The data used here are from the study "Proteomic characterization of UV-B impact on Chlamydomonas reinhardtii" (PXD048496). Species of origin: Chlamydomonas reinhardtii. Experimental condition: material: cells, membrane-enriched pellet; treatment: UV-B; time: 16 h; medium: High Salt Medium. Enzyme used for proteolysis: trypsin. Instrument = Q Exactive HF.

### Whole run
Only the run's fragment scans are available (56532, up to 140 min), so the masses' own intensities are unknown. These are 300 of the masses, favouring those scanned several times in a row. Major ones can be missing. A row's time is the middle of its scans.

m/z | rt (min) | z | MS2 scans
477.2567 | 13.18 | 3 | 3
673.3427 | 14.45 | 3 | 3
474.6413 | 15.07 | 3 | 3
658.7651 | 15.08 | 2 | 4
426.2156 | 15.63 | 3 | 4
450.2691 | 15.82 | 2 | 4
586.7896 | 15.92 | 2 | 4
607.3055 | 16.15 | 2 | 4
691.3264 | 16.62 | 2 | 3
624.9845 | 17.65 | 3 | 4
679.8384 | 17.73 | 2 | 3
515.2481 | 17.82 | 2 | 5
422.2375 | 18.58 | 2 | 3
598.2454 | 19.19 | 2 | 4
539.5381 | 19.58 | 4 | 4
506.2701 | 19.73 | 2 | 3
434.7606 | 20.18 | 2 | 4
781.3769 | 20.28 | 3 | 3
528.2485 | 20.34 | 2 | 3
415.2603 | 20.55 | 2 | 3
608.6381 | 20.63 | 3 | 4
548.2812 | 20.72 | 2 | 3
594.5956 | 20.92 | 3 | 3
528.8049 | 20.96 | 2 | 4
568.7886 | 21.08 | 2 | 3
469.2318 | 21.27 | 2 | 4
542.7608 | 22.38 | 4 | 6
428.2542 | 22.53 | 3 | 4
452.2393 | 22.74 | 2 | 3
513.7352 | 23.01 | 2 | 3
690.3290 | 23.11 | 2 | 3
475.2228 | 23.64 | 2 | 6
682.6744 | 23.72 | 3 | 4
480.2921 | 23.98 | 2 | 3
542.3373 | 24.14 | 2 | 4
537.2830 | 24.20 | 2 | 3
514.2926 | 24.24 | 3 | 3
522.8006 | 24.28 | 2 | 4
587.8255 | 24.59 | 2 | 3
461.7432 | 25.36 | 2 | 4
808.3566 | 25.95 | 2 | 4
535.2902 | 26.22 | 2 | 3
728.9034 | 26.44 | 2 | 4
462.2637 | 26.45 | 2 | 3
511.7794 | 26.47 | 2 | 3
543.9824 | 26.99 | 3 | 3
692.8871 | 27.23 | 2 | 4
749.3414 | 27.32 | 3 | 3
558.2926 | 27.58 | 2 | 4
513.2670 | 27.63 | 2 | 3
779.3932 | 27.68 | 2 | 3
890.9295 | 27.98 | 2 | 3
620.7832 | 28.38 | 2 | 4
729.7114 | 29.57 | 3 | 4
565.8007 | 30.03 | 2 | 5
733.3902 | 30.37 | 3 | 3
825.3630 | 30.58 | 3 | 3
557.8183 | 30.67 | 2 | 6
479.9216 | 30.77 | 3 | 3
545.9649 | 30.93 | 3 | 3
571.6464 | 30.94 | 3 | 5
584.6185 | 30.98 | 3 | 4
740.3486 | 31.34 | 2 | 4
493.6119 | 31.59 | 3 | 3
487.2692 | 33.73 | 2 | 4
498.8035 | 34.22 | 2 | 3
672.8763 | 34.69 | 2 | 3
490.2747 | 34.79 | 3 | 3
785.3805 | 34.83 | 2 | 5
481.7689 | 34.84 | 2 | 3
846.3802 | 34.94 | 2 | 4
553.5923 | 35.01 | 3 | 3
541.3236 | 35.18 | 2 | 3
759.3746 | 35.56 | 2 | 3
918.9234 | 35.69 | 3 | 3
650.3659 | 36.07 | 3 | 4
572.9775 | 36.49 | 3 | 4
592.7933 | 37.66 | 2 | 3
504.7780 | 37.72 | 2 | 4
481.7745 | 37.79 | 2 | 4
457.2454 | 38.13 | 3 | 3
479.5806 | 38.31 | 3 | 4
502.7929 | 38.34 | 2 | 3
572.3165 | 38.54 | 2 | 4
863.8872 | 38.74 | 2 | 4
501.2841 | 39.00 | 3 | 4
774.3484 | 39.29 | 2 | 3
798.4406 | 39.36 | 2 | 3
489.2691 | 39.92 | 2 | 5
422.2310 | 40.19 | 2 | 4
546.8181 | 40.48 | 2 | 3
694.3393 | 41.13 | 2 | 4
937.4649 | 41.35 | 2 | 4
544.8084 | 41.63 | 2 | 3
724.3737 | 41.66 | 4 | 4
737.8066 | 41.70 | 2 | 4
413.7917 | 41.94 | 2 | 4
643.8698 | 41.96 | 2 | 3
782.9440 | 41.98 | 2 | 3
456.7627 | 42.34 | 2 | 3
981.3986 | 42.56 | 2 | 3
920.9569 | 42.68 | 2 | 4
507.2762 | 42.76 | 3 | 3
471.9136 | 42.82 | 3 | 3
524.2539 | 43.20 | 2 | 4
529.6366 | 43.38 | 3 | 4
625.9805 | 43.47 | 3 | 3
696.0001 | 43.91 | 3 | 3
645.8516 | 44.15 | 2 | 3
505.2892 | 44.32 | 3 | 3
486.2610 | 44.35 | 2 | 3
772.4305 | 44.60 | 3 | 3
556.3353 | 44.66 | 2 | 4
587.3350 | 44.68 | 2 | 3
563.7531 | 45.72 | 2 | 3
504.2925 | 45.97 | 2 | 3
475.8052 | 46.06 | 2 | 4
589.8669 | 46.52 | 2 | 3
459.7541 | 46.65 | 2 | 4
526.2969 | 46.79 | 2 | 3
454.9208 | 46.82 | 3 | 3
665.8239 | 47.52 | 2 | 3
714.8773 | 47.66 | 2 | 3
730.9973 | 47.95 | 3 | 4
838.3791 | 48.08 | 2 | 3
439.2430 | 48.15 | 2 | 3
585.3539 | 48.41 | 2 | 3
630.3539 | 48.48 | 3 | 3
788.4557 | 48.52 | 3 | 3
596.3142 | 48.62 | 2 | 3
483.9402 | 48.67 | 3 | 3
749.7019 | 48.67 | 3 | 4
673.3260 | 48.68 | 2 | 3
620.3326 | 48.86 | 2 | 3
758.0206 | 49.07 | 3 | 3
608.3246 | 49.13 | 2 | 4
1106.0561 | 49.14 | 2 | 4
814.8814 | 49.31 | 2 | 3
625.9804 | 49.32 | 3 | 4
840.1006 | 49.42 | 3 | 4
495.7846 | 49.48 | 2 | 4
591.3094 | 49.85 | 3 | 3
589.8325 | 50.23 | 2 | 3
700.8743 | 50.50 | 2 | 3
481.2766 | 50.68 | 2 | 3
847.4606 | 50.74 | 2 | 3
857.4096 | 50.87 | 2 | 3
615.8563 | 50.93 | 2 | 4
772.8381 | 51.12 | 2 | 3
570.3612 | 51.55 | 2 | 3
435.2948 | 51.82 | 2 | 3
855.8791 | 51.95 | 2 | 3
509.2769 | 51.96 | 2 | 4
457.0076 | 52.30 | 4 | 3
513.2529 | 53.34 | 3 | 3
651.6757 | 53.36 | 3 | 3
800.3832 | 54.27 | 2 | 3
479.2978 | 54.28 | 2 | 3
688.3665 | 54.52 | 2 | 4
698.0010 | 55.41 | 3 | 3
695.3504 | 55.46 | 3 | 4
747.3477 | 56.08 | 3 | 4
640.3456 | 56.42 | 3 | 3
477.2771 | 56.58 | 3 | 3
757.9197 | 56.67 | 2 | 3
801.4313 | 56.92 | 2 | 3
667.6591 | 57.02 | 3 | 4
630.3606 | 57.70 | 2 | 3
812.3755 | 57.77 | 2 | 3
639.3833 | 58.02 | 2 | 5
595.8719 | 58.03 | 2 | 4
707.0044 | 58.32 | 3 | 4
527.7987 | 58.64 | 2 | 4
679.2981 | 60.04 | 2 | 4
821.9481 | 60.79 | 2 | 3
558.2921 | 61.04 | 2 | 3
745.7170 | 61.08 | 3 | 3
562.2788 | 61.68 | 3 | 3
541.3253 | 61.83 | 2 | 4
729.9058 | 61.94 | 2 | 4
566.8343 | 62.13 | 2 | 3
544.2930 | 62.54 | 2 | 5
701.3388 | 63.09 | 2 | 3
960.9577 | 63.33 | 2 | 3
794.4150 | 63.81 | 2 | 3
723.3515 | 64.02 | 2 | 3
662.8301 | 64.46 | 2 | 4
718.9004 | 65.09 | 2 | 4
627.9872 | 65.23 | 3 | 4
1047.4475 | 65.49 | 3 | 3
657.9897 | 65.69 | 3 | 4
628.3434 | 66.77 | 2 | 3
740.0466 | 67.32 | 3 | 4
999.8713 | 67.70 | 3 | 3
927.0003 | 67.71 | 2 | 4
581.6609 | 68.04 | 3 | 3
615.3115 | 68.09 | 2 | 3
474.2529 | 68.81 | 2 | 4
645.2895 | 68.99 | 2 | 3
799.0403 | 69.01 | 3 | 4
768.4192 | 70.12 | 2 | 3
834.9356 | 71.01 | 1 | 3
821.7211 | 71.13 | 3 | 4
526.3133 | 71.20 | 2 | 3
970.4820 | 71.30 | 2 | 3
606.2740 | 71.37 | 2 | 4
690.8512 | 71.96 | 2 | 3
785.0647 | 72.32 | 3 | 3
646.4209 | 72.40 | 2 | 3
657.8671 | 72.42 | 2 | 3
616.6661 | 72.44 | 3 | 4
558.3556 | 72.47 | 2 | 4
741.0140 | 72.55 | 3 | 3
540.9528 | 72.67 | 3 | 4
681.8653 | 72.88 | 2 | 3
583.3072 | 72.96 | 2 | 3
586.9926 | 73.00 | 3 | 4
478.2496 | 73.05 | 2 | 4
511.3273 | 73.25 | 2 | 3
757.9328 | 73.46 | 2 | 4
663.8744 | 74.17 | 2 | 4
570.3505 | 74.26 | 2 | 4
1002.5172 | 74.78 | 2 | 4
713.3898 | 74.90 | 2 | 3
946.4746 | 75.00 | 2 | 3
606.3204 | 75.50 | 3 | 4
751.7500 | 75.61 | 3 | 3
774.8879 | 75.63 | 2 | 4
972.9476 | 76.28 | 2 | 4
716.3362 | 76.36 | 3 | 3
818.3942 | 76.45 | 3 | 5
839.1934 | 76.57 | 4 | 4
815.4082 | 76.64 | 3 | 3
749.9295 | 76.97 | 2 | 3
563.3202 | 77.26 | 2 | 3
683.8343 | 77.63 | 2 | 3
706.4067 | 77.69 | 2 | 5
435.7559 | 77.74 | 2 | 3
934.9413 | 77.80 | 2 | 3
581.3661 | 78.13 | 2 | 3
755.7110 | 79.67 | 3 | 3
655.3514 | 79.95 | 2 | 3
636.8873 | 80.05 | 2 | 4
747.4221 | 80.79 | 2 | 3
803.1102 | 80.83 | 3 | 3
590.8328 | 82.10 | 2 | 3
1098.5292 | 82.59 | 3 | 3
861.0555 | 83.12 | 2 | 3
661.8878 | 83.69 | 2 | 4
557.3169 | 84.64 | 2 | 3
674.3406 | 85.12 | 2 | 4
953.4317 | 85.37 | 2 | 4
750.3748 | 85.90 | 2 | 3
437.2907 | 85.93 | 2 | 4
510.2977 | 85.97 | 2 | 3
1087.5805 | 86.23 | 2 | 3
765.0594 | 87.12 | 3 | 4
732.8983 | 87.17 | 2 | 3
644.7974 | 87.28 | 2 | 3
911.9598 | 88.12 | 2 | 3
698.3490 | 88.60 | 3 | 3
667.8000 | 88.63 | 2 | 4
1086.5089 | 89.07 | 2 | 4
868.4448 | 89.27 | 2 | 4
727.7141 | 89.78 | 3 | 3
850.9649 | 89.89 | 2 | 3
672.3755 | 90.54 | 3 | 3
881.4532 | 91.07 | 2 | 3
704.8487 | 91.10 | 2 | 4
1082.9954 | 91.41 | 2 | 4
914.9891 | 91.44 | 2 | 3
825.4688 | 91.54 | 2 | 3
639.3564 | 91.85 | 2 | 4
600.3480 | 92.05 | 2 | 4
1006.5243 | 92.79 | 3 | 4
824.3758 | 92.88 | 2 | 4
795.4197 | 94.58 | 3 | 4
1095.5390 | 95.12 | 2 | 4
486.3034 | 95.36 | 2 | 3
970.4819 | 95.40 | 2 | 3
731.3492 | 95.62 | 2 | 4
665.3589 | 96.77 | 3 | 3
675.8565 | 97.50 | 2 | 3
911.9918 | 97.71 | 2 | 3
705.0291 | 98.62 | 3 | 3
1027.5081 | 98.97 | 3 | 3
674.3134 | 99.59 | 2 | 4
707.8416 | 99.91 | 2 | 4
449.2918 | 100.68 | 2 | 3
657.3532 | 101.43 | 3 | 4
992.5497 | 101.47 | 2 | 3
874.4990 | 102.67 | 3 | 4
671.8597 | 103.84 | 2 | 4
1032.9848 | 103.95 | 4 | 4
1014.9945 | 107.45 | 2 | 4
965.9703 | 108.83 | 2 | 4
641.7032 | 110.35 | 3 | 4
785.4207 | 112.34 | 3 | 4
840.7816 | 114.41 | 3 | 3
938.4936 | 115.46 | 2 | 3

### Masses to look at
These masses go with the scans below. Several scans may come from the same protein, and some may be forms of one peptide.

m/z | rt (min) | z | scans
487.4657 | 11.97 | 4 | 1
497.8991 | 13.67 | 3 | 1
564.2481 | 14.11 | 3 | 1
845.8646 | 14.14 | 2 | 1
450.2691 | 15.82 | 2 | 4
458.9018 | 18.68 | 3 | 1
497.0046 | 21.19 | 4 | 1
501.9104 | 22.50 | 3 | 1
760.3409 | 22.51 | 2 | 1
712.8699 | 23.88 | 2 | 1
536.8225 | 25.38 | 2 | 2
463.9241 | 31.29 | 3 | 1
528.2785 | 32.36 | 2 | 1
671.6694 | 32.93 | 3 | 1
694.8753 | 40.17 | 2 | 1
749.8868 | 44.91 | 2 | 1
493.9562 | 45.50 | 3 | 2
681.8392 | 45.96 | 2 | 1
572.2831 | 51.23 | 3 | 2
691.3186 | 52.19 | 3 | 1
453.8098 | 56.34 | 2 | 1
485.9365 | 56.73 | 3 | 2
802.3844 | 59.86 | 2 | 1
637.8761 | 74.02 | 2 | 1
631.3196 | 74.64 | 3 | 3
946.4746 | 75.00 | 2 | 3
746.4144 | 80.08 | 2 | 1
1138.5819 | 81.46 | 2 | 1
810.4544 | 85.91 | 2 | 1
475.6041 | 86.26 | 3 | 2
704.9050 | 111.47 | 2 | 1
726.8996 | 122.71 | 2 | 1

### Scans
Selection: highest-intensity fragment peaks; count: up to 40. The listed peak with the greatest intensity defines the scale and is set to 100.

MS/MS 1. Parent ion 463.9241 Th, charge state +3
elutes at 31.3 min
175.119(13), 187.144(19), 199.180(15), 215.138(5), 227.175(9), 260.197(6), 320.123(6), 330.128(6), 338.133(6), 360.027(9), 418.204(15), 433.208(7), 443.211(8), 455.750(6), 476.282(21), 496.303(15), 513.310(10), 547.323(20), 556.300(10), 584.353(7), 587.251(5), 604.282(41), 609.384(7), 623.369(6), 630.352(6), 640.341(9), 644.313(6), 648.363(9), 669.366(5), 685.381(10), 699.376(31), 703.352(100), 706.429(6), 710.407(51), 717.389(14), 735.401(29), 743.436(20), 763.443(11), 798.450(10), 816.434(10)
Rank 1: LAEELVSTATTVR
Conf.: confident
Close rivals: n/a
Source protein: Uncharacterized protein (CHLRE_01g001100v5, A0A2K3E4N7)
Identified fragments: {"735.40": "y7", "476.28": "y4", "547.32": "y5", "717.39": "y7-H2O", "175.12": "y1", "556.30": "b5", "648.36": "y6", "443.21": "b4", "330.13": "int. AEE", "630.35": "y6-H2O"}

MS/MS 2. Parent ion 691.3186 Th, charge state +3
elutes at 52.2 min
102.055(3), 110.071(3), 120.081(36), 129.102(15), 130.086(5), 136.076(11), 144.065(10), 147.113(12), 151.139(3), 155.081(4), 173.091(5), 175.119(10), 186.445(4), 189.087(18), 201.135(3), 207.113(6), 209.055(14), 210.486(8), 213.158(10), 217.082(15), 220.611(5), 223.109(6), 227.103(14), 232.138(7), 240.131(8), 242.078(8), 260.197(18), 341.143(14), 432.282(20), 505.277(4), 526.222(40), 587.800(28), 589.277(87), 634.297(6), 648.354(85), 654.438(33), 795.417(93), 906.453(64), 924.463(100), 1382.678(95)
Rank 1: DTPENNAATSFEFSEATLK
Conf.: probable
Close rivals: n/a
Source protein: NADH:ubiquinone oxidoreductase 24 kD subunit (CHLRE_10g450400v5, Q6V9B3)
Identified fragments: {"924.46": "y8", "795.42": "y7", "648.35": "y6", "906.45": "y8-H2O", "526.22": "int. PENNA", "120.08": "imm. F", "432.28": "y4", "260.20": "y2", "189.09": "a2", "129.10": "y1-H2O", "217.08": "b2", "341.14": "int. PEN", "227.10": "int. PE", "147.11": "y1", "173.09": "int. AT", "130.09": "y1-NH3", "155.08": "int. AT-H2O", "102.06": "imm. E"}

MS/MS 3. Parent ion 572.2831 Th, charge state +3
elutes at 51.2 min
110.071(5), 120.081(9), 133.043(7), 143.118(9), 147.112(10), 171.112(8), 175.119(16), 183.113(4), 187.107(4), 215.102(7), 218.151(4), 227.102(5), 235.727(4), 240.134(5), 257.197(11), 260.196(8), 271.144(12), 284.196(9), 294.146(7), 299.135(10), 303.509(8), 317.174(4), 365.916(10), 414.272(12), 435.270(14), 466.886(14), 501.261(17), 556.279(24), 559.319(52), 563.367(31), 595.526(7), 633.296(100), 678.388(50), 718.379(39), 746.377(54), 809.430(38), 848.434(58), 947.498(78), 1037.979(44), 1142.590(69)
Rank 1: ARFEELC[Carbamidomethyl]MDLFRK
Conf.: confident
Close rivals: n/a
Source protein: Heat shock 70 kDa protein (HSP70, P25840)
Identified fragments: {"633.30": "b5", "746.38": "b6", "678.39": "y5", "809.43": "y6", "563.37": "y4", "147.11": "y1", "120.08": "imm. F", "133.04": "imm. C(cam)"}

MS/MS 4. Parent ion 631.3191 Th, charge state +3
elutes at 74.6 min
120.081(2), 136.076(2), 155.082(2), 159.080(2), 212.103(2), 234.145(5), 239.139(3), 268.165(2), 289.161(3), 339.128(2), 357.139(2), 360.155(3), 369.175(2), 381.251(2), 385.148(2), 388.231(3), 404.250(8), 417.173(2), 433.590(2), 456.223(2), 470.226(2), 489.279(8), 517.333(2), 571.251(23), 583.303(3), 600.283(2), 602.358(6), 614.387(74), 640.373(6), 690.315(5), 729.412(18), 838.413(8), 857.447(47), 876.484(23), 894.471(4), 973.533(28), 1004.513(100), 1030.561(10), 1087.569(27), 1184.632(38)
Rank 1: GTSELGYPGGPFDPLGLSK
Conf.: confident
Close rivals: n/a
Source protein: Chlorophyll a-b binding protein, chloroplastic (LhcI-4, Q75VY7)
Identified fragments: {"614.39": "y6", "1184.63": "y12", "973.53": "y9", "1087.57": "y11", "571.25": "int. PGGPFD", "876.48": "y8", "729.41": "y7", "1030.56": "y10", "404.25": "y4", "234.15": "y2", "690.32": "b7-H2O", "360.16": "int. PFD", "268.17": "int. PLG", "212.10": "int. PGG", "456.22": "int. PGGPF", "155.08": "int. PG", "417.17": "int. GPFD", "136.08": "imm. Y", "470.23": "b5-H2O", "381.25": "int. PLGL", "357.14": "b4-H2O", "120.08": "imm. F", "517.33": "y5"}

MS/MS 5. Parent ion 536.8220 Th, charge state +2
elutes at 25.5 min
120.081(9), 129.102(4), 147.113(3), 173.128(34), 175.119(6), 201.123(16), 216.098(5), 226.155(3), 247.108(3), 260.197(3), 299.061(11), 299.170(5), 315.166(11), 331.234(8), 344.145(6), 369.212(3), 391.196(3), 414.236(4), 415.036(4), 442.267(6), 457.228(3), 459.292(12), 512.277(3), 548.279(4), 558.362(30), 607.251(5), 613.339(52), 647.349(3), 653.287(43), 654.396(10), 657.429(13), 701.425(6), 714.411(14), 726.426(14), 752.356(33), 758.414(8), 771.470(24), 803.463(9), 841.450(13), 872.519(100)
Rank 1: TVTNVVQALK
Conf.: confident
Close rivals: n/a
Source protein: Uncharacterized protein (CHLRE_01g001100v5, A0A2K3E4N7)
Identified fragments: {"872.52": "y8", "173.13": "a2", "558.36": "y5", "771.47": "y7", "201.12": "b2", "657.43": "y6", "459.29": "y4", "315.17": "int. VTN", "331.23": "y3", "442.27": "y4-NH3", "216.10": "int. TN", "299.17": "int. VQA", "414.24": "int. VTNV", "129.10": "y1-H2O", "147.11": "y1", "260.20": "y2"}
Probably co-isolated: DLDLPQNVR, 2+, precursor 535.29. Ions: y1 175.12, b3 344.15, b4 457.23, y5 613.34, y6 726.43, y7 841.45

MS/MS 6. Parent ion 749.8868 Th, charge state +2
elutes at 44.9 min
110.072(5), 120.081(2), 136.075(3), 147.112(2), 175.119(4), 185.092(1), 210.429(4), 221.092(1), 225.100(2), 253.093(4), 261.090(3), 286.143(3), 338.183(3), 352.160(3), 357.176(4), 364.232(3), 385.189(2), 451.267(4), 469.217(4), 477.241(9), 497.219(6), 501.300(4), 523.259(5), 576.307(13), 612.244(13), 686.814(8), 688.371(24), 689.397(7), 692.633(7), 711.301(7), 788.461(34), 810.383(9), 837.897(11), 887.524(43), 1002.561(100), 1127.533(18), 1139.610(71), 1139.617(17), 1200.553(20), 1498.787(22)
Rank 1: [Formyl]-MTVHDVVLVGGSTR
Conf.: probable
Close rivals: n/a
Source protein: Heat shock 70 kDa protein (HSP70, P25840)
Identified fragments: {"1002.56": "y10", "887.52": "y9", "788.46": "y8", "1139.62": "y11", "576.31": "y6", "612.24": "b5", "477.24": "y5", "810.38": "b7", "711.30": "b6", "689.40": "y7", "497.22": "b4", "110.07": "imm. H", "253.09": "int. HD", "175.12": "y1", "261.09": "b2", "352.16": "int. VHD", "338.18": "int. TVH", "225.10": "int. HD-CO"}

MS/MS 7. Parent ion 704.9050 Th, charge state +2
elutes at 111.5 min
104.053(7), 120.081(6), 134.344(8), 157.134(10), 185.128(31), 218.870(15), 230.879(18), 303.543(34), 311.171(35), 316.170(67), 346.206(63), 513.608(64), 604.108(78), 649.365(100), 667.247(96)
Rank 1: LAMLAFLGFVAQK
Conf.: probable
Close rivals: n/a
Source protein: Chlorophyll a-b binding protein, chloroplastic (LhcI-4, Q75VY7)
Identified fragments: {"649.37": "y6", "316.17": "b3", "346.21": "y3", "185.13": "b2", "157.13": "a2", "104.05": "imm. M", "120.08": "imm. F"}

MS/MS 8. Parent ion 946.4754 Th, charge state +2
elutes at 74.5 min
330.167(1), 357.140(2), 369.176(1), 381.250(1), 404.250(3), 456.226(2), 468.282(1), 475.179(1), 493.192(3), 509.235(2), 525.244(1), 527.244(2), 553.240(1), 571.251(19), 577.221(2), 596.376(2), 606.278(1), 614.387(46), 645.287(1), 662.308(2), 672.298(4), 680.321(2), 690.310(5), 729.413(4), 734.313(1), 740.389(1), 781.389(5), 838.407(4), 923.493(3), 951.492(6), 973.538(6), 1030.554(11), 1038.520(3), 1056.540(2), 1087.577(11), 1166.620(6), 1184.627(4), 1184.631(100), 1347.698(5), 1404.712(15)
The same neutral mass as scan 4, at another charge and at about the same time. Recurring here: scan 4's y4, y6, y7, y9, y10, y11 and y12.
Rank 1: GTSELGYPGGPFDPLGLSK
Conf.: confident
Close rivals: n/a
Source protein: Chlorophyll a-b binding protein, chloroplastic (LhcI-4, Q75VY7)
Identified fragments: {"1184.63": "y12", "614.39": "y6", "571.25": "int. PGGPFD", "1404.71": "y14", "1030.55": "y10", "1087.58": "y11", "1166.62": "y12-H2O", "973.54": "y9", "1347.70": "y13", "690.31": "b7-H2O", "729.41": "y7", "404.25": "y4", "596.38": "y6-H2O", "456.23": "int. PGGPF", "527.24": "b6-H2O", "357.14": "b4-H2O", "381.25": "int. PLGL", "468.28": "int. PLGLS", "330.17": "int. SEL"}

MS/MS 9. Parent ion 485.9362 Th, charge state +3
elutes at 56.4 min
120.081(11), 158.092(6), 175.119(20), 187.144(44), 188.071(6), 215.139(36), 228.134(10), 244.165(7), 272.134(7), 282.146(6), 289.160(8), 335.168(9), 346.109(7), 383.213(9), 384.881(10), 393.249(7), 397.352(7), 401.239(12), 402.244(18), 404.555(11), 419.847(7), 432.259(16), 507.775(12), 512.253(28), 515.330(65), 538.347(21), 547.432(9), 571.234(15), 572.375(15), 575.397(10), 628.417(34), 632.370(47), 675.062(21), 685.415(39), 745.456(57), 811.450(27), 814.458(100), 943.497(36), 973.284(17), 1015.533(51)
Rank 1: TLLNAEEFHILR
Conf.: confident
Close rivals: n/a
Source protein: Peptide-methionine (R)-S-oxide reductase (CHLRE_14g615000v5, A0A2K3CXI9)
Identified fragments: {"814.46": "y6", "187.14": "a2", "685.42": "y5", "943.50": "y7", "215.14": "b2", "538.35": "y4", "175.12": "y1", "507.78": "y8²⁺", "120.08": "imm. F", "158.09": "y1-NH3"}

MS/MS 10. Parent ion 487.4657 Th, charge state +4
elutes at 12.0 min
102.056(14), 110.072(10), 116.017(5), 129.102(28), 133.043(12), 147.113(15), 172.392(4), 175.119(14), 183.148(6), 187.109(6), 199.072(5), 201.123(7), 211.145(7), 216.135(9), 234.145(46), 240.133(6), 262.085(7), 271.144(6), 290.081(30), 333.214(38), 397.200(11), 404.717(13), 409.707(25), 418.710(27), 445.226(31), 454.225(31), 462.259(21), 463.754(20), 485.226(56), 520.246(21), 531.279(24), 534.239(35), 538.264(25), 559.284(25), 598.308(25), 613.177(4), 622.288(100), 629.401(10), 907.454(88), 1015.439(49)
Rank 1: SM[Oxidation]LHIHTAC[Carbamidomethyl]EEC[Carbamidomethyl]EVSK
Conf.: confident
Close rivals: n/a
Source protein: Tr-type G domain-containing protein (CHLRE_06g284750v5, A0A2K3DPW5)
Identified fragments: {"622.29": "y5", "907.45": "b8", "485.23": "b4", "234.15": "y2", "333.21": "y3", "534.24": "b9²⁺", "454.23": "b8²⁺", "445.23": "y4-NH3", "290.08": "int. C[Carbamidomethyl]E", "129.10": "y1-H2O", "418.71": "b7²⁺", "598.31": "b5", "409.71": "b7-H2O²⁺", "462.26": "y4", "147.11": "y1", "102.06": "imm. E", "133.04": "imm. C(cam)", "110.07": "imm. H", "216.14": "y2-H2O", "262.09": "int. C[Carbamidomethyl]E-CO", "187.11": "int. VS"}

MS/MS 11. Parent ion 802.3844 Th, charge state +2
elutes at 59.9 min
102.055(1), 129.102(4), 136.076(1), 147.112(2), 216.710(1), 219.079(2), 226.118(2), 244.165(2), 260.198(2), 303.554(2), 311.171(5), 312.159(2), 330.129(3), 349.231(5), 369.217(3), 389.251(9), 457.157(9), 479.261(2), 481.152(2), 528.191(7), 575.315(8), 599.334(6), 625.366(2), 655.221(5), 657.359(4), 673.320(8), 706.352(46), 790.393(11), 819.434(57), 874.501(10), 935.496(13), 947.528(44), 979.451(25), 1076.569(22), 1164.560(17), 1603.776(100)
Rank 1: [Gln->pyro-Glu]-QSEEAEKLMADTLR
Conf.: confident
Close rivals: n/a
Source protein: Uncharacterized protein (CHLRE_01g001100v5, A0A2K3E4N7)
Identified fragments: {"819.43": "y7", "706.35": "y6", "947.53": "y8", "1076.57": "y9", "457.16": "b4", "389.25": "y3", "575.32": "y5", "528.19": "b5", "330.13": "int. EEA", "102.06": "imm. E"}

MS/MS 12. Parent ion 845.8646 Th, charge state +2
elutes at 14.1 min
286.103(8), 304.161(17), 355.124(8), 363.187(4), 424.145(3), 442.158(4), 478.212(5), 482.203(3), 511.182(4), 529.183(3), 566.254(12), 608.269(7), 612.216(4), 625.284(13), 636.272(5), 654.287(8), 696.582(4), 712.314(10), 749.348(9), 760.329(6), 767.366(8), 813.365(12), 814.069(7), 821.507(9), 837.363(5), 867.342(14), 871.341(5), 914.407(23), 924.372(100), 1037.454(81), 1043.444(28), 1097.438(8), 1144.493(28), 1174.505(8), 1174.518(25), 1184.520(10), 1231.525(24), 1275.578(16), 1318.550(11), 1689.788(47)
Rank 1: ATAGDTHLGGEDFDER
Conf.: probable
Close rivals: n/a
Source protein: Heat shock 70 kDa protein (HSP70, P25840)
Identified fragments: {"924.37": "y8", "1037.45": "y9", "1174.52": "y10", "304.16": "y2", "1275.58": "y11", "867.34": "y7", "566.25": "y4", "749.35": "b8-H2O", "767.37": "b8", "654.29": "b7", "636.27": "b7-H2O", "837.36": "precursor-NH3²⁺"}

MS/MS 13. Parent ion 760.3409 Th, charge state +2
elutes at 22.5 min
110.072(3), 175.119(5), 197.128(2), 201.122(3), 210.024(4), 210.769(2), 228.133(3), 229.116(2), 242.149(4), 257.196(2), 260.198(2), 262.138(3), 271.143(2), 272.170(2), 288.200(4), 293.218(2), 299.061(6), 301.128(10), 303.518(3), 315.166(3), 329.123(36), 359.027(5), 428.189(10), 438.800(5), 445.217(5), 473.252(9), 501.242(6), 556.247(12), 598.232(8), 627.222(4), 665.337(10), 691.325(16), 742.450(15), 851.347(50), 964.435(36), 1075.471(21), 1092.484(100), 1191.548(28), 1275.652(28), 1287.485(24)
Rank 1: [Formyl]-YHVQIC[Carbamidomethyl]GTTPC[Carbamidomethyl]R
Conf.: probable
Close rivals: n/a
Source protein: NADH:ubiquinone oxidoreductase 24 kD subunit (CHLRE_10g450400v5, Q6V9B3)
Identified fragments: {"1092.48": "y9", "851.35": "y7", "329.12": "b2", "964.44": "y8", "1191.55": "y10", "1075.47": "y9-NH3", "691.33": "y6", "556.25": "b4", "428.19": "b3", "301.13": "a2", "175.12": "y1", "242.15": "int. QI", "228.13": "int. VQ", "110.07": "imm. H"}

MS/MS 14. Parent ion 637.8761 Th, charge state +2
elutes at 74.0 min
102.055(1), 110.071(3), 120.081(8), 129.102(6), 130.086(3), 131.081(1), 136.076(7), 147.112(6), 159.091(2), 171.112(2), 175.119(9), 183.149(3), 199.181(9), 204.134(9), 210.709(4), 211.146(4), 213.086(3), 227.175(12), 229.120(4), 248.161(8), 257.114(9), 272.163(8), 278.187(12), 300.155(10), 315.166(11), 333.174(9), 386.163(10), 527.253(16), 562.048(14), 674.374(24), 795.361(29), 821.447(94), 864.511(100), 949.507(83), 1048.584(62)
Rank 1: LLVQFSELGLR
Conf.: confident
Close rivals: n/a
Source protein: 1-phosphatidylinositol 4-kinase (CHLRE_05g245550v5, A0A2K3DS70)
Identified fragments: {"821.45": "y7", "949.51": "y8", "1048.58": "y9", "674.37": "y6", "227.18": "b2", "300.16": "int. ELG", "199.18": "a2", "175.12": "y1", "120.08": "imm. F", "171.11": "int. LG", "102.06": "imm. E"}

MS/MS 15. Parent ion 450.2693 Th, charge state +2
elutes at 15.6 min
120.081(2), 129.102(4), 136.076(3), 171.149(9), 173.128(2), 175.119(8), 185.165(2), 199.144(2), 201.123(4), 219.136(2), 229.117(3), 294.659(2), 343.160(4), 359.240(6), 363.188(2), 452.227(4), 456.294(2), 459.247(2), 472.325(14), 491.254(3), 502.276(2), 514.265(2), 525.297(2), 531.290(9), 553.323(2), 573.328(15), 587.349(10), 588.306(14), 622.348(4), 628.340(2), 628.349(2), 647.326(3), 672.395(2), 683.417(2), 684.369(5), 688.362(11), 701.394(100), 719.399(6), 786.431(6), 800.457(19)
Rank 1: VVNDIIAR
Conf.: confident
Close rivals: n/a
Source protein: NADH:ubiquinone oxidoreductase 24 kD subunit (CHLRE_10g450400v5, Q6V9B3)
Identified fragments: {"701.39": "y6", "800.46": "y7", "472.33": "y4", "587.35": "y5", "171.15": "a2", "175.12": "y1", "359.24": "y3", "684.37": "y6-NH3", "201.12": "int. DI-CO", "343.16": "int. NDI", "229.12": "int. DI", "199.14": "b2"}

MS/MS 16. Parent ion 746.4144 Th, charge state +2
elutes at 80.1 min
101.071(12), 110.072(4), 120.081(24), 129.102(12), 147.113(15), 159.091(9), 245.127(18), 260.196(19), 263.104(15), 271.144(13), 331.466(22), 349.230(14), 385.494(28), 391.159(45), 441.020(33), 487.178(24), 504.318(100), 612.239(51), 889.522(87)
Rank 1: FDQIVNGLTPFLK
Conf.: confident
Close rivals: n/a
Source protein: Tr-type G domain-containing protein (CHLRE_06g284750v5, A0A2K3DPW5)
Identified fragments: {"504.32": "y4", "889.52": "y8", "391.16": "b3", "120.08": "imm. F", "260.20": "y2", "245.13": "int. PF", "263.10": "b2", "147.11": "y1", "101.07": "imm. Q", "129.10": "y1-H2O"}

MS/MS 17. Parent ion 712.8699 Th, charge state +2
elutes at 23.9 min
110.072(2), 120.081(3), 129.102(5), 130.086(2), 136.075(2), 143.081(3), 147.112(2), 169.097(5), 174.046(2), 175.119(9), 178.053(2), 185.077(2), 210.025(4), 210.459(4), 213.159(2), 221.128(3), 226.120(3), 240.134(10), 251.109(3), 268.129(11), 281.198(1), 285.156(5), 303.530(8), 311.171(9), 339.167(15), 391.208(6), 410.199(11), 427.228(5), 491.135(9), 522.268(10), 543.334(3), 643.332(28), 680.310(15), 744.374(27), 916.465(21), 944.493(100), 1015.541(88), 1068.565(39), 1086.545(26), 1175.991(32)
Rank 1: [Formyl]-AAPAAASLTPAHYR
Conf.: likely
Close rivals: n/a
Source protein: Uncharacterized protein (CHLRE_01g001100v5, A0A2K3E4N7), if the peptide is right
Identified fragments: {"944.49": "y8", "1015.54": "y9", "1068.57": "y10-H2O", "643.33": "y5", "744.37": "y6", "339.17": "b4", "410.20": "b5", "268.13": "b3", "240.13": "a3", "175.12": "y1", "311.17": "a4", "169.10": "int. AP", "143.08": "a2", "136.08": "imm. Y", "110.07": "imm. H"}

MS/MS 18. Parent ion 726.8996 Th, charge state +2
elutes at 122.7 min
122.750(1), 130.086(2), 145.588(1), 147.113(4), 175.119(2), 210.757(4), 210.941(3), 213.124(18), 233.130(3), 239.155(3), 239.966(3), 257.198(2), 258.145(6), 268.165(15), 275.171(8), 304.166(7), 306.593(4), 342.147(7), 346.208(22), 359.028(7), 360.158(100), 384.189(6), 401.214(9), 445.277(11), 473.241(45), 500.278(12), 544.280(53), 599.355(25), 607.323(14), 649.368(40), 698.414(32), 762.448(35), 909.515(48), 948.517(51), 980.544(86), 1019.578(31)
Against scan 7, this peptide measures about 43.99 Da heavier. The peaks in common include that scan's y3 and y6. Shifted by that mass: scan 7's b3 to 360.16.
Rank 1: [Formyl]-LAM[Oxidation]LAFLGFVAQK
Conf.: probable
Close rivals: n/a
Source protein: Chlorophyll a-b binding protein, chloroplastic (LhcI-4, Q75VY7)
Identified fragments: {"360.16": "b3", "980.54": "y9", "544.28": "b5", "909.52": "y8", "473.24": "b4", "649.37": "y6", "762.45": "y7", "346.21": "y3", "213.12": "b2", "445.28": "y4", "275.17": "y2", "304.17": "int. GFV", "342.15": "b3-H2O", "258.15": "y2-NH3", "147.11": "y1", "130.09": "y1-NH3"}

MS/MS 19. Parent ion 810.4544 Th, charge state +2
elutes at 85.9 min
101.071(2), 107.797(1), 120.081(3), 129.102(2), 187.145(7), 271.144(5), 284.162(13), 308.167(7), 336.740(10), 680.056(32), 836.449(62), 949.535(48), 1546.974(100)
Rank 1: STLAGQILFLTGGVDK
Conf.: possible
Close rivals: n/a
Source protein: Tr-type G domain-containing protein (CHLRE_06g284750v5, A0A2K3DPW5), if the peptide is right
Identified fragments: {"836.45": "y8", "949.54": "y9", "284.16": "b3-H2O", "120.08": "imm. F", "129.10": "y1-H2O", "101.07": "imm. Q"}

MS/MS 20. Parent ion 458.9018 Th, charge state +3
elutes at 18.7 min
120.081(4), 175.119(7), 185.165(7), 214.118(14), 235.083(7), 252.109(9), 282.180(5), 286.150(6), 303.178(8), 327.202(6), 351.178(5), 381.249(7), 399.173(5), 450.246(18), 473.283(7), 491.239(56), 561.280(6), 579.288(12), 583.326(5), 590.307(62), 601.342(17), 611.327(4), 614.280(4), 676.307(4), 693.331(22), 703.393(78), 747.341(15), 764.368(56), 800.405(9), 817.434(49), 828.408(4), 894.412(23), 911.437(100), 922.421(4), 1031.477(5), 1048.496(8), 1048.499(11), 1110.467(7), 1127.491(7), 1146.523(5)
Rank 1: LVNHFANEFQR
Conf.: confident
Close rivals: n/a
Source protein: Heat shock 70 kDa protein (HSP70, P25840)
Identified fragments: {"911.44": "y7", "764.37": "y6", "894.41": "y7-NH3", "693.33": "y5", "450.25": "y3", "747.34": "y6-NH3", "579.29": "y4", "252.11": "int. NH", "303.18": "y2", "1048.50": "y8", "185.17": "a2", "175.12": "y1", "561.28": "y4-H2O", "327.20": "b3", "286.15": "y2-NH3", "351.18": "int. VNH", "1031.48": "y8-NH3", "120.08": "imm. F", "676.31": "y5-NH3", "611.33": "b5"}
Probably co-isolated: VNLVC[Carbamidomethyl]VGR, 2+, precursor 458.76. Ions: b2 214.12, y4 491.24, y5 590.31, y6 703.39, y7 817.43

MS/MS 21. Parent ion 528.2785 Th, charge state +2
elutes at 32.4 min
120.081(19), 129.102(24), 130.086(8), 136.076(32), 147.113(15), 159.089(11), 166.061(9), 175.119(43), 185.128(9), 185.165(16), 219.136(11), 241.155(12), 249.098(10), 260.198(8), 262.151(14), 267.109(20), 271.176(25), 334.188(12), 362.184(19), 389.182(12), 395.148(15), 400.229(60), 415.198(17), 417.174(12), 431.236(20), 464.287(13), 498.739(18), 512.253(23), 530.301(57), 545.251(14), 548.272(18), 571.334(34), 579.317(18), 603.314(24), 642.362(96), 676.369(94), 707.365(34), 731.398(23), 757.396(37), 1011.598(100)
Rank 1: no confident match

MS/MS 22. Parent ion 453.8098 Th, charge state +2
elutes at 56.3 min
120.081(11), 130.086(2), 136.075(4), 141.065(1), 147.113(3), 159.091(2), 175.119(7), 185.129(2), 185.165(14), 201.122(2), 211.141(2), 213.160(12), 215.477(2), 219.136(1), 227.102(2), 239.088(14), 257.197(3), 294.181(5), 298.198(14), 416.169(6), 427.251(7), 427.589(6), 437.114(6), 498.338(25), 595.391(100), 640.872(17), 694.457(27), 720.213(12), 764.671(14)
Rank 1: LVVPPLLR
Conf.: confident
Close rivals: n/a
Source protein: Importin N-terminal domain-containing protein (CHLRE_12g520550v5, A0A2K3D415)
Identified fragments: {"595.39": "y5", "694.46": "y6", "498.34": "y4", "185.17": "a2", "298.20": "y5²⁺", "213.16": "b2", "175.12": "y1", "294.18": "int. VPP", "211.14": "int. PL"}

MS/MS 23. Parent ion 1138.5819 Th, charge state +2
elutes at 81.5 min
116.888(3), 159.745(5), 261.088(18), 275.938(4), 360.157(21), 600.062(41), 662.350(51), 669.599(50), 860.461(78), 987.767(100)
Rank 1: MEVVTPVSLGDSSLPTPAEAFK picked at isotope +1
Conf.: possible
Close rivals: n/a
Source protein: Uncharacterized protein (CHLRE_01g001100v5, A0A2K3E4N7), if the peptide is right
Identified fragments: {"860.46": "y8", "662.35": "y6", "360.16": "b3", "261.09": "b2"}

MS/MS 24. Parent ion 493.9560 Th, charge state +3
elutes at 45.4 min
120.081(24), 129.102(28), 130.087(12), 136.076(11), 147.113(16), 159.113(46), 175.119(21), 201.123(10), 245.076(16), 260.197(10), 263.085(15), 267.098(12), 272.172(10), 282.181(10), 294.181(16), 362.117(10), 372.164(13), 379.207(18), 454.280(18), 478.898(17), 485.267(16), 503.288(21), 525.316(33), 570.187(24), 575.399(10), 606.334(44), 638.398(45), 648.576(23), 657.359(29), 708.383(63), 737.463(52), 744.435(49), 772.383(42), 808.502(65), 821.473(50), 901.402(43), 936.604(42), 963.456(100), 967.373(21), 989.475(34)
Rank 1: SVDELKAVIAGHLK
Conf.: confident
Close rivals: n/a
Source protein: Uncharacterized protein (CHLRE_01g001100v5, A0A2K3E4N7)
Identified fragments: {"808.50": "y8", "737.46": "y7", "159.11": "a2", "638.40": "y6", "936.60": "y9", "525.32": "y5", "129.10": "y1-H2O", "379.21": "int. IAGH", "454.28": "y4", "147.11": "y1", "130.09": "y1-NH3", "260.20": "y2"}

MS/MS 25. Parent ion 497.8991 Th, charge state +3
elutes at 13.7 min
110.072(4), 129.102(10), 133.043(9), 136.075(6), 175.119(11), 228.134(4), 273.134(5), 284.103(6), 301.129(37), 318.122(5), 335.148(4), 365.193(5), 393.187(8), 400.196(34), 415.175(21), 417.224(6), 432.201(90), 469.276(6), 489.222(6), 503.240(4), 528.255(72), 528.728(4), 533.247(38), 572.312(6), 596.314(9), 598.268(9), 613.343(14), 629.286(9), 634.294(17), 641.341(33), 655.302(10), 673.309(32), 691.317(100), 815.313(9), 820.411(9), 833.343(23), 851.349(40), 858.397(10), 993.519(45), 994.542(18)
Relative to scan 13, this peptide measures about 27.99 Da lighter. Recurring here: scan 13's y1, y6 and y7. Moved by the same mass: that scan's b2 to 301.13, b3 to 400.20, b4 to 528.26.
Rank 1: YHVQIC[Carbamidomethyl]GTTPC[Carbamidomethyl]R
Conf.: confident
Close rivals: n/a
Source protein: NADH:ubiquinone oxidoreductase 24 kD subunit (CHLRE_10g450400v5, Q6V9B3)
Identified fragments: {"691.32": "y6", "432.20": "y3", "528.26": "b4", "851.35": "y7", "533.25": "y4", "301.13": "b2", "400.20": "b3", "641.34": "b5", "673.31": "y6-H2O", "833.34": "y7-H2O", "415.18": "y3-NH3", "634.29": "y5", "613.34": "a5", "175.12": "y1", "858.40": "b7", "133.04": "imm. C(cam)", "136.08": "imm. Y", "365.19": "int. HVQ", "318.12": "y2-NH3", "273.13": "a2", "110.07": "imm. H", "228.13": "int. VQ", "335.15": "y2"}

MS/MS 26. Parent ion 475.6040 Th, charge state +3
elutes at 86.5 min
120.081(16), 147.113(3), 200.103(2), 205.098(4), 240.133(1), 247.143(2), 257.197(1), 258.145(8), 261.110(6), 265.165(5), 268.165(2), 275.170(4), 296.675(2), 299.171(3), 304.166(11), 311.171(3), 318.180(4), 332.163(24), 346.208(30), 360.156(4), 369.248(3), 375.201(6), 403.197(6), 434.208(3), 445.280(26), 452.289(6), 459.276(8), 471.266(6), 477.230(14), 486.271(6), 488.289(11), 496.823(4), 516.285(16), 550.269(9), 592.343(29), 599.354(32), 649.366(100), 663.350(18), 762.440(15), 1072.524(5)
Against scan 7, this peptide measures about 15.99 Da heavier. Recurring here: scan 7's y3 and y6. Moved by the same mass: that scan's b3 to 332.16.
Rank 1: LAM[Oxidation]LAFLGFVAQK
Conf.: confident
Close rivals: n/a
Source protein: Chlorophyll a-b binding protein, chloroplastic (LhcI-4, Q75VY7)
Identified fragments: {"649.37": "y6", "599.35": "b6-CH4SO", "346.21": "y3", "592.34": "y5", "445.28": "y4", "332.16": "b3", "663.35": "b6", "516.29": "b5", "120.08": "imm. F", "762.44": "y7", "488.29": "a5", "304.17": "a3", "258.15": "y2-NH3", "375.20": "int. GFVA", "452.29": "b5-CH4SO", "403.20": "int. AM[Oxidation]LA", "275.17": "y2", "205.10": "int. GF", "318.18": "int. FLG", "299.17": "int. VAQ", "147.11": "y1", "247.14": "int. FV", "200.10": "int. AQ", "268.17": "b3-CH4SO", "296.68": "y5²⁺"}

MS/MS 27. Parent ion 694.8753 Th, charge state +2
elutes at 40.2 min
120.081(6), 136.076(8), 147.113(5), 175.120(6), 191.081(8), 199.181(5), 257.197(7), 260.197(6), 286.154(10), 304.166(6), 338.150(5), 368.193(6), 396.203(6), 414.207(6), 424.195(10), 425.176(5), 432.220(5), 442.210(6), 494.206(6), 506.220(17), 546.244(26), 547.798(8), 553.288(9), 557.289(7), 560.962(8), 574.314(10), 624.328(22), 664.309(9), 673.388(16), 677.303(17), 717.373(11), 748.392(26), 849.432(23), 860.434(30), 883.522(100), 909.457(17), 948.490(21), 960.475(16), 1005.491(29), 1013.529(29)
Rank 1: [Formyl]-KFSDPIVQADIK
Conf.: likely
Close rivals: K[Formyl]FSDPIVQADIK [unlikely]
Localization is not certain.
Source protein: Heat shock 70 kDa protein (HSP70, P25840)
Identified fragments for the leading candidate: {"883.52": "y8", "506.22": "b4", "673.39": "y6", "286.15": "b2-H2O", "574.31": "y5", "557.29": "y5-NH3", "260.20": "y2", "304.17": "b2", "120.08": "imm. F", "147.11": "y1"}

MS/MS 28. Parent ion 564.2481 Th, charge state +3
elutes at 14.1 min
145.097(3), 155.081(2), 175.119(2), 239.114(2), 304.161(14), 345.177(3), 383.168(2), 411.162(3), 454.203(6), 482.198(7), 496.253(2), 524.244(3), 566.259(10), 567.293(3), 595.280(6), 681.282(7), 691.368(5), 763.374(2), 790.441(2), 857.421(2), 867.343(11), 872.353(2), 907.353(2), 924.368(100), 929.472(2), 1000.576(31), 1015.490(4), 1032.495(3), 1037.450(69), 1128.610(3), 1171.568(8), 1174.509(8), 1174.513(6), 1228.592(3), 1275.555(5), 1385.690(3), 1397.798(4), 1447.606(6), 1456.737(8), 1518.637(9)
The same neutral mass as scan 12, at another charge and at about the same time. Shared peaks include scan 12's y2, y4, y7, y8, y9, y10 and y11.
Rank 1: ATAGDTHLGGEDFDER
Conf.: confident
Close rivals: n/a
Source protein: Heat shock 70 kDa protein (HSP70, P25840)
Identified fragments: {"924.37": "y8", "1037.45": "y9", "304.16": "y2", "867.34": "y7", "566.26": "y4", "1518.64": "y14", "681.28": "y5", "1447.61": "y13", "1174.51": "y10", "1275.56": "y11", "145.10": "a2", "411.16": "int. GDTH", "175.12": "y1", "155.08": "b2-H2O", "239.11": "int. TH"}

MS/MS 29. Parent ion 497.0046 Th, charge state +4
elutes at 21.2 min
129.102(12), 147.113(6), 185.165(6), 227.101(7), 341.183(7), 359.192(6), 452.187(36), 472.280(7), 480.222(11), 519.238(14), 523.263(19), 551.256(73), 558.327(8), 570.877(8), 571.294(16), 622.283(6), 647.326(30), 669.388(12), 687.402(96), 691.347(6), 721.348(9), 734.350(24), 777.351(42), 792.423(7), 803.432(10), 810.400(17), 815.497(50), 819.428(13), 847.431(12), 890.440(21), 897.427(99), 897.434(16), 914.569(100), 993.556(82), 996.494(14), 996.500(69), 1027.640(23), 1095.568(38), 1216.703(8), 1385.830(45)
Rank 1: AGAHDVPEIVVSYKNEEK
Conf.: confident
Close rivals: n/a
Source protein: Heat shock 70 kDa protein (HSP70, P25840)
Identified fragments: {"551.26": "b6", "996.50": "y8", "777.35": "b8", "1095.57": "y9", "452.19": "b5", "647.33": "y5", "890.44": "b9", "523.26": "a6", "810.40": "y6", "897.43": "y7", "519.24": "y4", "129.10": "y1-H2O", "147.11": "y1"}
Probably co-isolated: VGSTLIVKPTIASAK, 3+, precursor 495.64. Ions: y7 687.40, y8 815.50, y9 914.57, y14 1385.83

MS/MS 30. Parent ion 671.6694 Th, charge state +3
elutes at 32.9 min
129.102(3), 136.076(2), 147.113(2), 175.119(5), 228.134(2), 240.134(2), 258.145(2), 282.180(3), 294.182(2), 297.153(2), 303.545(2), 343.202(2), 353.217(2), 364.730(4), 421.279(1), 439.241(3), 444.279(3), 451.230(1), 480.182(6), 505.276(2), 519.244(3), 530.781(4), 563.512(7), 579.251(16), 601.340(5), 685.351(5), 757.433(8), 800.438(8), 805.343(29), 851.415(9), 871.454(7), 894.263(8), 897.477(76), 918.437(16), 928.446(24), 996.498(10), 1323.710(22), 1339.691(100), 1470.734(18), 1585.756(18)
Rank 1: [Formyl]-AGAHDVPEIVVSYKNEEK
Conf.: unlikely
Close rivals: n/a
Source protein: Heat shock 70 kDa protein (HSP70, P25840), if the peptide is right
Identified fragments: {"805.34": "b8", "918.44": "b9", "579.25": "b6", "996.50": "y8", "480.18": "b5", "129.10": "y1-H2O", "519.24": "y4", "147.11": "y1", "136.08": "imm. Y", "258.15": "y2-H2O"}

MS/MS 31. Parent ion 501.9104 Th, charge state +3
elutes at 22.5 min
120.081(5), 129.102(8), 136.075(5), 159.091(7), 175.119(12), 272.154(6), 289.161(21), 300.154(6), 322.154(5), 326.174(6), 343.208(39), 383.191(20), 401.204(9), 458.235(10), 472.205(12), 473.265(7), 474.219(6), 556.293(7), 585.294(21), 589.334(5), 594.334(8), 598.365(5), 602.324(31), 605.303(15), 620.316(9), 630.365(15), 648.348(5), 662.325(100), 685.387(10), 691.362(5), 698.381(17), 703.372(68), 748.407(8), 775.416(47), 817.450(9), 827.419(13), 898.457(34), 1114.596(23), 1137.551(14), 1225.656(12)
Rank 1: WYQQAELIHC[Carbamidomethyl]R
Conf.: confident
Close rivals: n/a
Source protein: Chlorophyll a-b binding protein, chloroplastic (LhcI-4, Q75VY7)
Identified fragments: {"898.46": "y7", "585.29": "y4", "698.38": "y5", "1137.55": "y9-NH3", "827.42": "y6", "472.21": "y3", "175.12": "y1", "159.09": "imm. W", "136.08": "imm. Y", "322.15": "a2"}

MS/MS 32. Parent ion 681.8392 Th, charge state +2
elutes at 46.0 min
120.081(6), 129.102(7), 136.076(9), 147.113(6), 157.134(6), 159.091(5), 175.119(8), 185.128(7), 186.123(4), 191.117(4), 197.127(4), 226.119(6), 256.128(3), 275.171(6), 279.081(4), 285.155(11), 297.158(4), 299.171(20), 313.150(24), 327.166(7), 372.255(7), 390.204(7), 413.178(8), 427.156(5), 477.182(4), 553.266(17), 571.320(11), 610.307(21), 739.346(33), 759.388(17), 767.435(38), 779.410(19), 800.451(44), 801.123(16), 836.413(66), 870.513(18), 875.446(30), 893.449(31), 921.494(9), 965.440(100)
Rank 1: ALNVPEWYDAGK
Conf.: confident
Close rivals: n/a
Source protein: Chlorophyll a-b binding protein, chloroplastic (LhcI-4, Q75VY7)
Identified fragments: {"965.44": "y8", "739.35": "y6", "299.17": "b3", "553.27": "y5", "136.08": "imm. Y", "185.13": "b2", "129.10": "y1-H2O", "390.20": "y4", "157.13": "a2", "275.17": "y3", "147.11": "y1", "159.09": "imm. W", "186.12": "y2-H2O"}

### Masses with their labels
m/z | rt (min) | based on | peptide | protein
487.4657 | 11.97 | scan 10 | SM[Oxidation]LHIHTAC[Carbamidomethyl]EEC[Carbamidomethyl]EVSK | Tr-type G domain-containing protein (A0A2K3DPW5)
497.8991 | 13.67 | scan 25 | YHVQIC[Carbamidomethyl]GTTPC[Carbamidomethyl]R | NADH:ubiquinone oxidoreductase 24 kD subunit (Q6V9B3)
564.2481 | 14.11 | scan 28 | ATAGDTHLGGEDFDER | HSP70
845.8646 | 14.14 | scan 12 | ATAGDTHLGGEDFDER | HSP70
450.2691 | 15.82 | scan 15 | VVNDIIAR | NADH:ubiquinone oxidoreductase 24 kD subunit (Q6V9B3)
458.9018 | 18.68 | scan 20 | LVNHFANEFQR | HSP70
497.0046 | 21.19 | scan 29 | AGAHDVPEIVVSYKNEEK | HSP70
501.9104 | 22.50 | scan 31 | WYQQAELIHC[Carbamidomethyl]R | LhcI-4
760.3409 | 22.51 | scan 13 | [Formyl]-YHVQIC[Carbamidomethyl]GTTPC[Carbamidomethyl]R | NADH:ubiquinone oxidoreductase 24 kD subunit (Q6V9B3)
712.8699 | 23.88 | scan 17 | [Formyl]-AAPAAASLTPAHYR (uncertain) | Uncharacterized protein (A0A2K3E4N7), if the peptide is right
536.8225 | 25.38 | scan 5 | TVTNVVQALK | Uncharacterized protein (A0A2K3E4N7)
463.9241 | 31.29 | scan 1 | LAEELVSTATTVR | Uncharacterized protein (A0A2K3E4N7)
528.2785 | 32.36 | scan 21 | unknown | -
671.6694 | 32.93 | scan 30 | [Formyl]-AGAHDVPEIVVSYKNEEK (only a guess) | HSP70, if the peptide is right
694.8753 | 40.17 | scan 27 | [Formyl]-KFSDPIVQADIK (site uncertain) | HSP70
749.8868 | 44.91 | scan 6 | [Formyl]-MTVHDVVLVGGSTR | HSP70
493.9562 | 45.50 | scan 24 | SVDELKAVIAGHLK | Uncharacterized protein (A0A2K3E4N7)
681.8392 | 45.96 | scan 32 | ALNVPEWYDAGK | LhcI-4
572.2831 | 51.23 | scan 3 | ARFEELC[Carbamidomethyl]MDLFRK | HSP70
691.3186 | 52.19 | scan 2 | DTPENNAATSFEFSEATLK | NADH:ubiquinone oxidoreductase 24 kD subunit (Q6V9B3)
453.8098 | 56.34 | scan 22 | LVVPPLLR | Importin N-terminal domain-containing protein (A0A2K3D415)
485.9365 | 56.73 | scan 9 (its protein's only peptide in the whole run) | TLLNAEEFHILR | Peptide-methionine (R)-S-oxide reductase (A0A2K3CXI9) (rests on one peptide)
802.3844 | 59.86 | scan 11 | [Gln->pyro-Glu]-QSEEAEKLMADTLR | Uncharacterized protein (A0A2K3E4N7)
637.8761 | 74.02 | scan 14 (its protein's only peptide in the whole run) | LLVQFSELGLR | 1-phosphatidylinositol 4-kinase (A0A2K3DS70) (rests on one peptide)
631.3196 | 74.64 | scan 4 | GTSELGYPGGPFDPLGLSK | LhcI-4
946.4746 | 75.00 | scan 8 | GTSELGYPGGPFDPLGLSK | LhcI-4
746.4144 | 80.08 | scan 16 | FDQIVNGLTPFLK | Tr-type G domain-containing protein (A0A2K3DPW5)
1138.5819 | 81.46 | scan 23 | MEVVTPVSLGDSSLPTPAEAFK picked at isotope +1 (uncertain) | Uncharacterized protein (A0A2K3E4N7), if the peptide is right
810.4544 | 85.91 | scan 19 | STLAGQILFLTGGVDK (uncertain) | Tr-type G domain-containing protein (A0A2K3DPW5), if the peptide is right
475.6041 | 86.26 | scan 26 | LAM[Oxidation]LAFLGFVAQK | LhcI-4
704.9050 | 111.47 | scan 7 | LAMLAFLGFVAQK | LhcI-4
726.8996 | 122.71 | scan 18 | [Formyl]-LAM[Oxidation]LAFLGFVAQK | LhcI-4

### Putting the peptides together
- Scans 1, 5, 11 and 24: 4 peptides of Uncharacterized protein (CHLRE_01g001100v5, A0A2K3E4N7). These scans cover residues 188-197, 288-301 and 490-516 of its 681 residues. Scans 17 and 23 may belong here too.
- Scans 2, 13, 15 and 25: 3 peptides of NADH:ubiquinone oxidoreductase 24 kD subunit (CHLRE_10g450400v5, Q6V9B3). These scans cover residues 53-79 and 141-152 of its 282 residues.
- Scans 3, 6, 12, 20, 27, 28 and 29: 6 peptides of Heat shock 70 kDa protein (HSP70, P25840). These scans cover residues 78-89, 97-114, 227-253, 306-318 and 335-348 of its 650 residues. Scan 30 may belong here too.
- Scans 4, 7, 8, 18, 26, 31 and 32: 4 peptides of Chlorophyll a-b binding protein, chloroplastic (LhcI-4, Q75VY7). These scans cover residues 68-78, 98-109, 162-180 and 198-210 of its 243 residues.
- Scans 10 and 16: 2 peptides of Tr-type G domain-containing protein (CHLRE_06g284750v5, A0A2K3DPW5). These scans cover residues 307-319 and 490-505 of its 574 residues. Scan 19 may belong here too.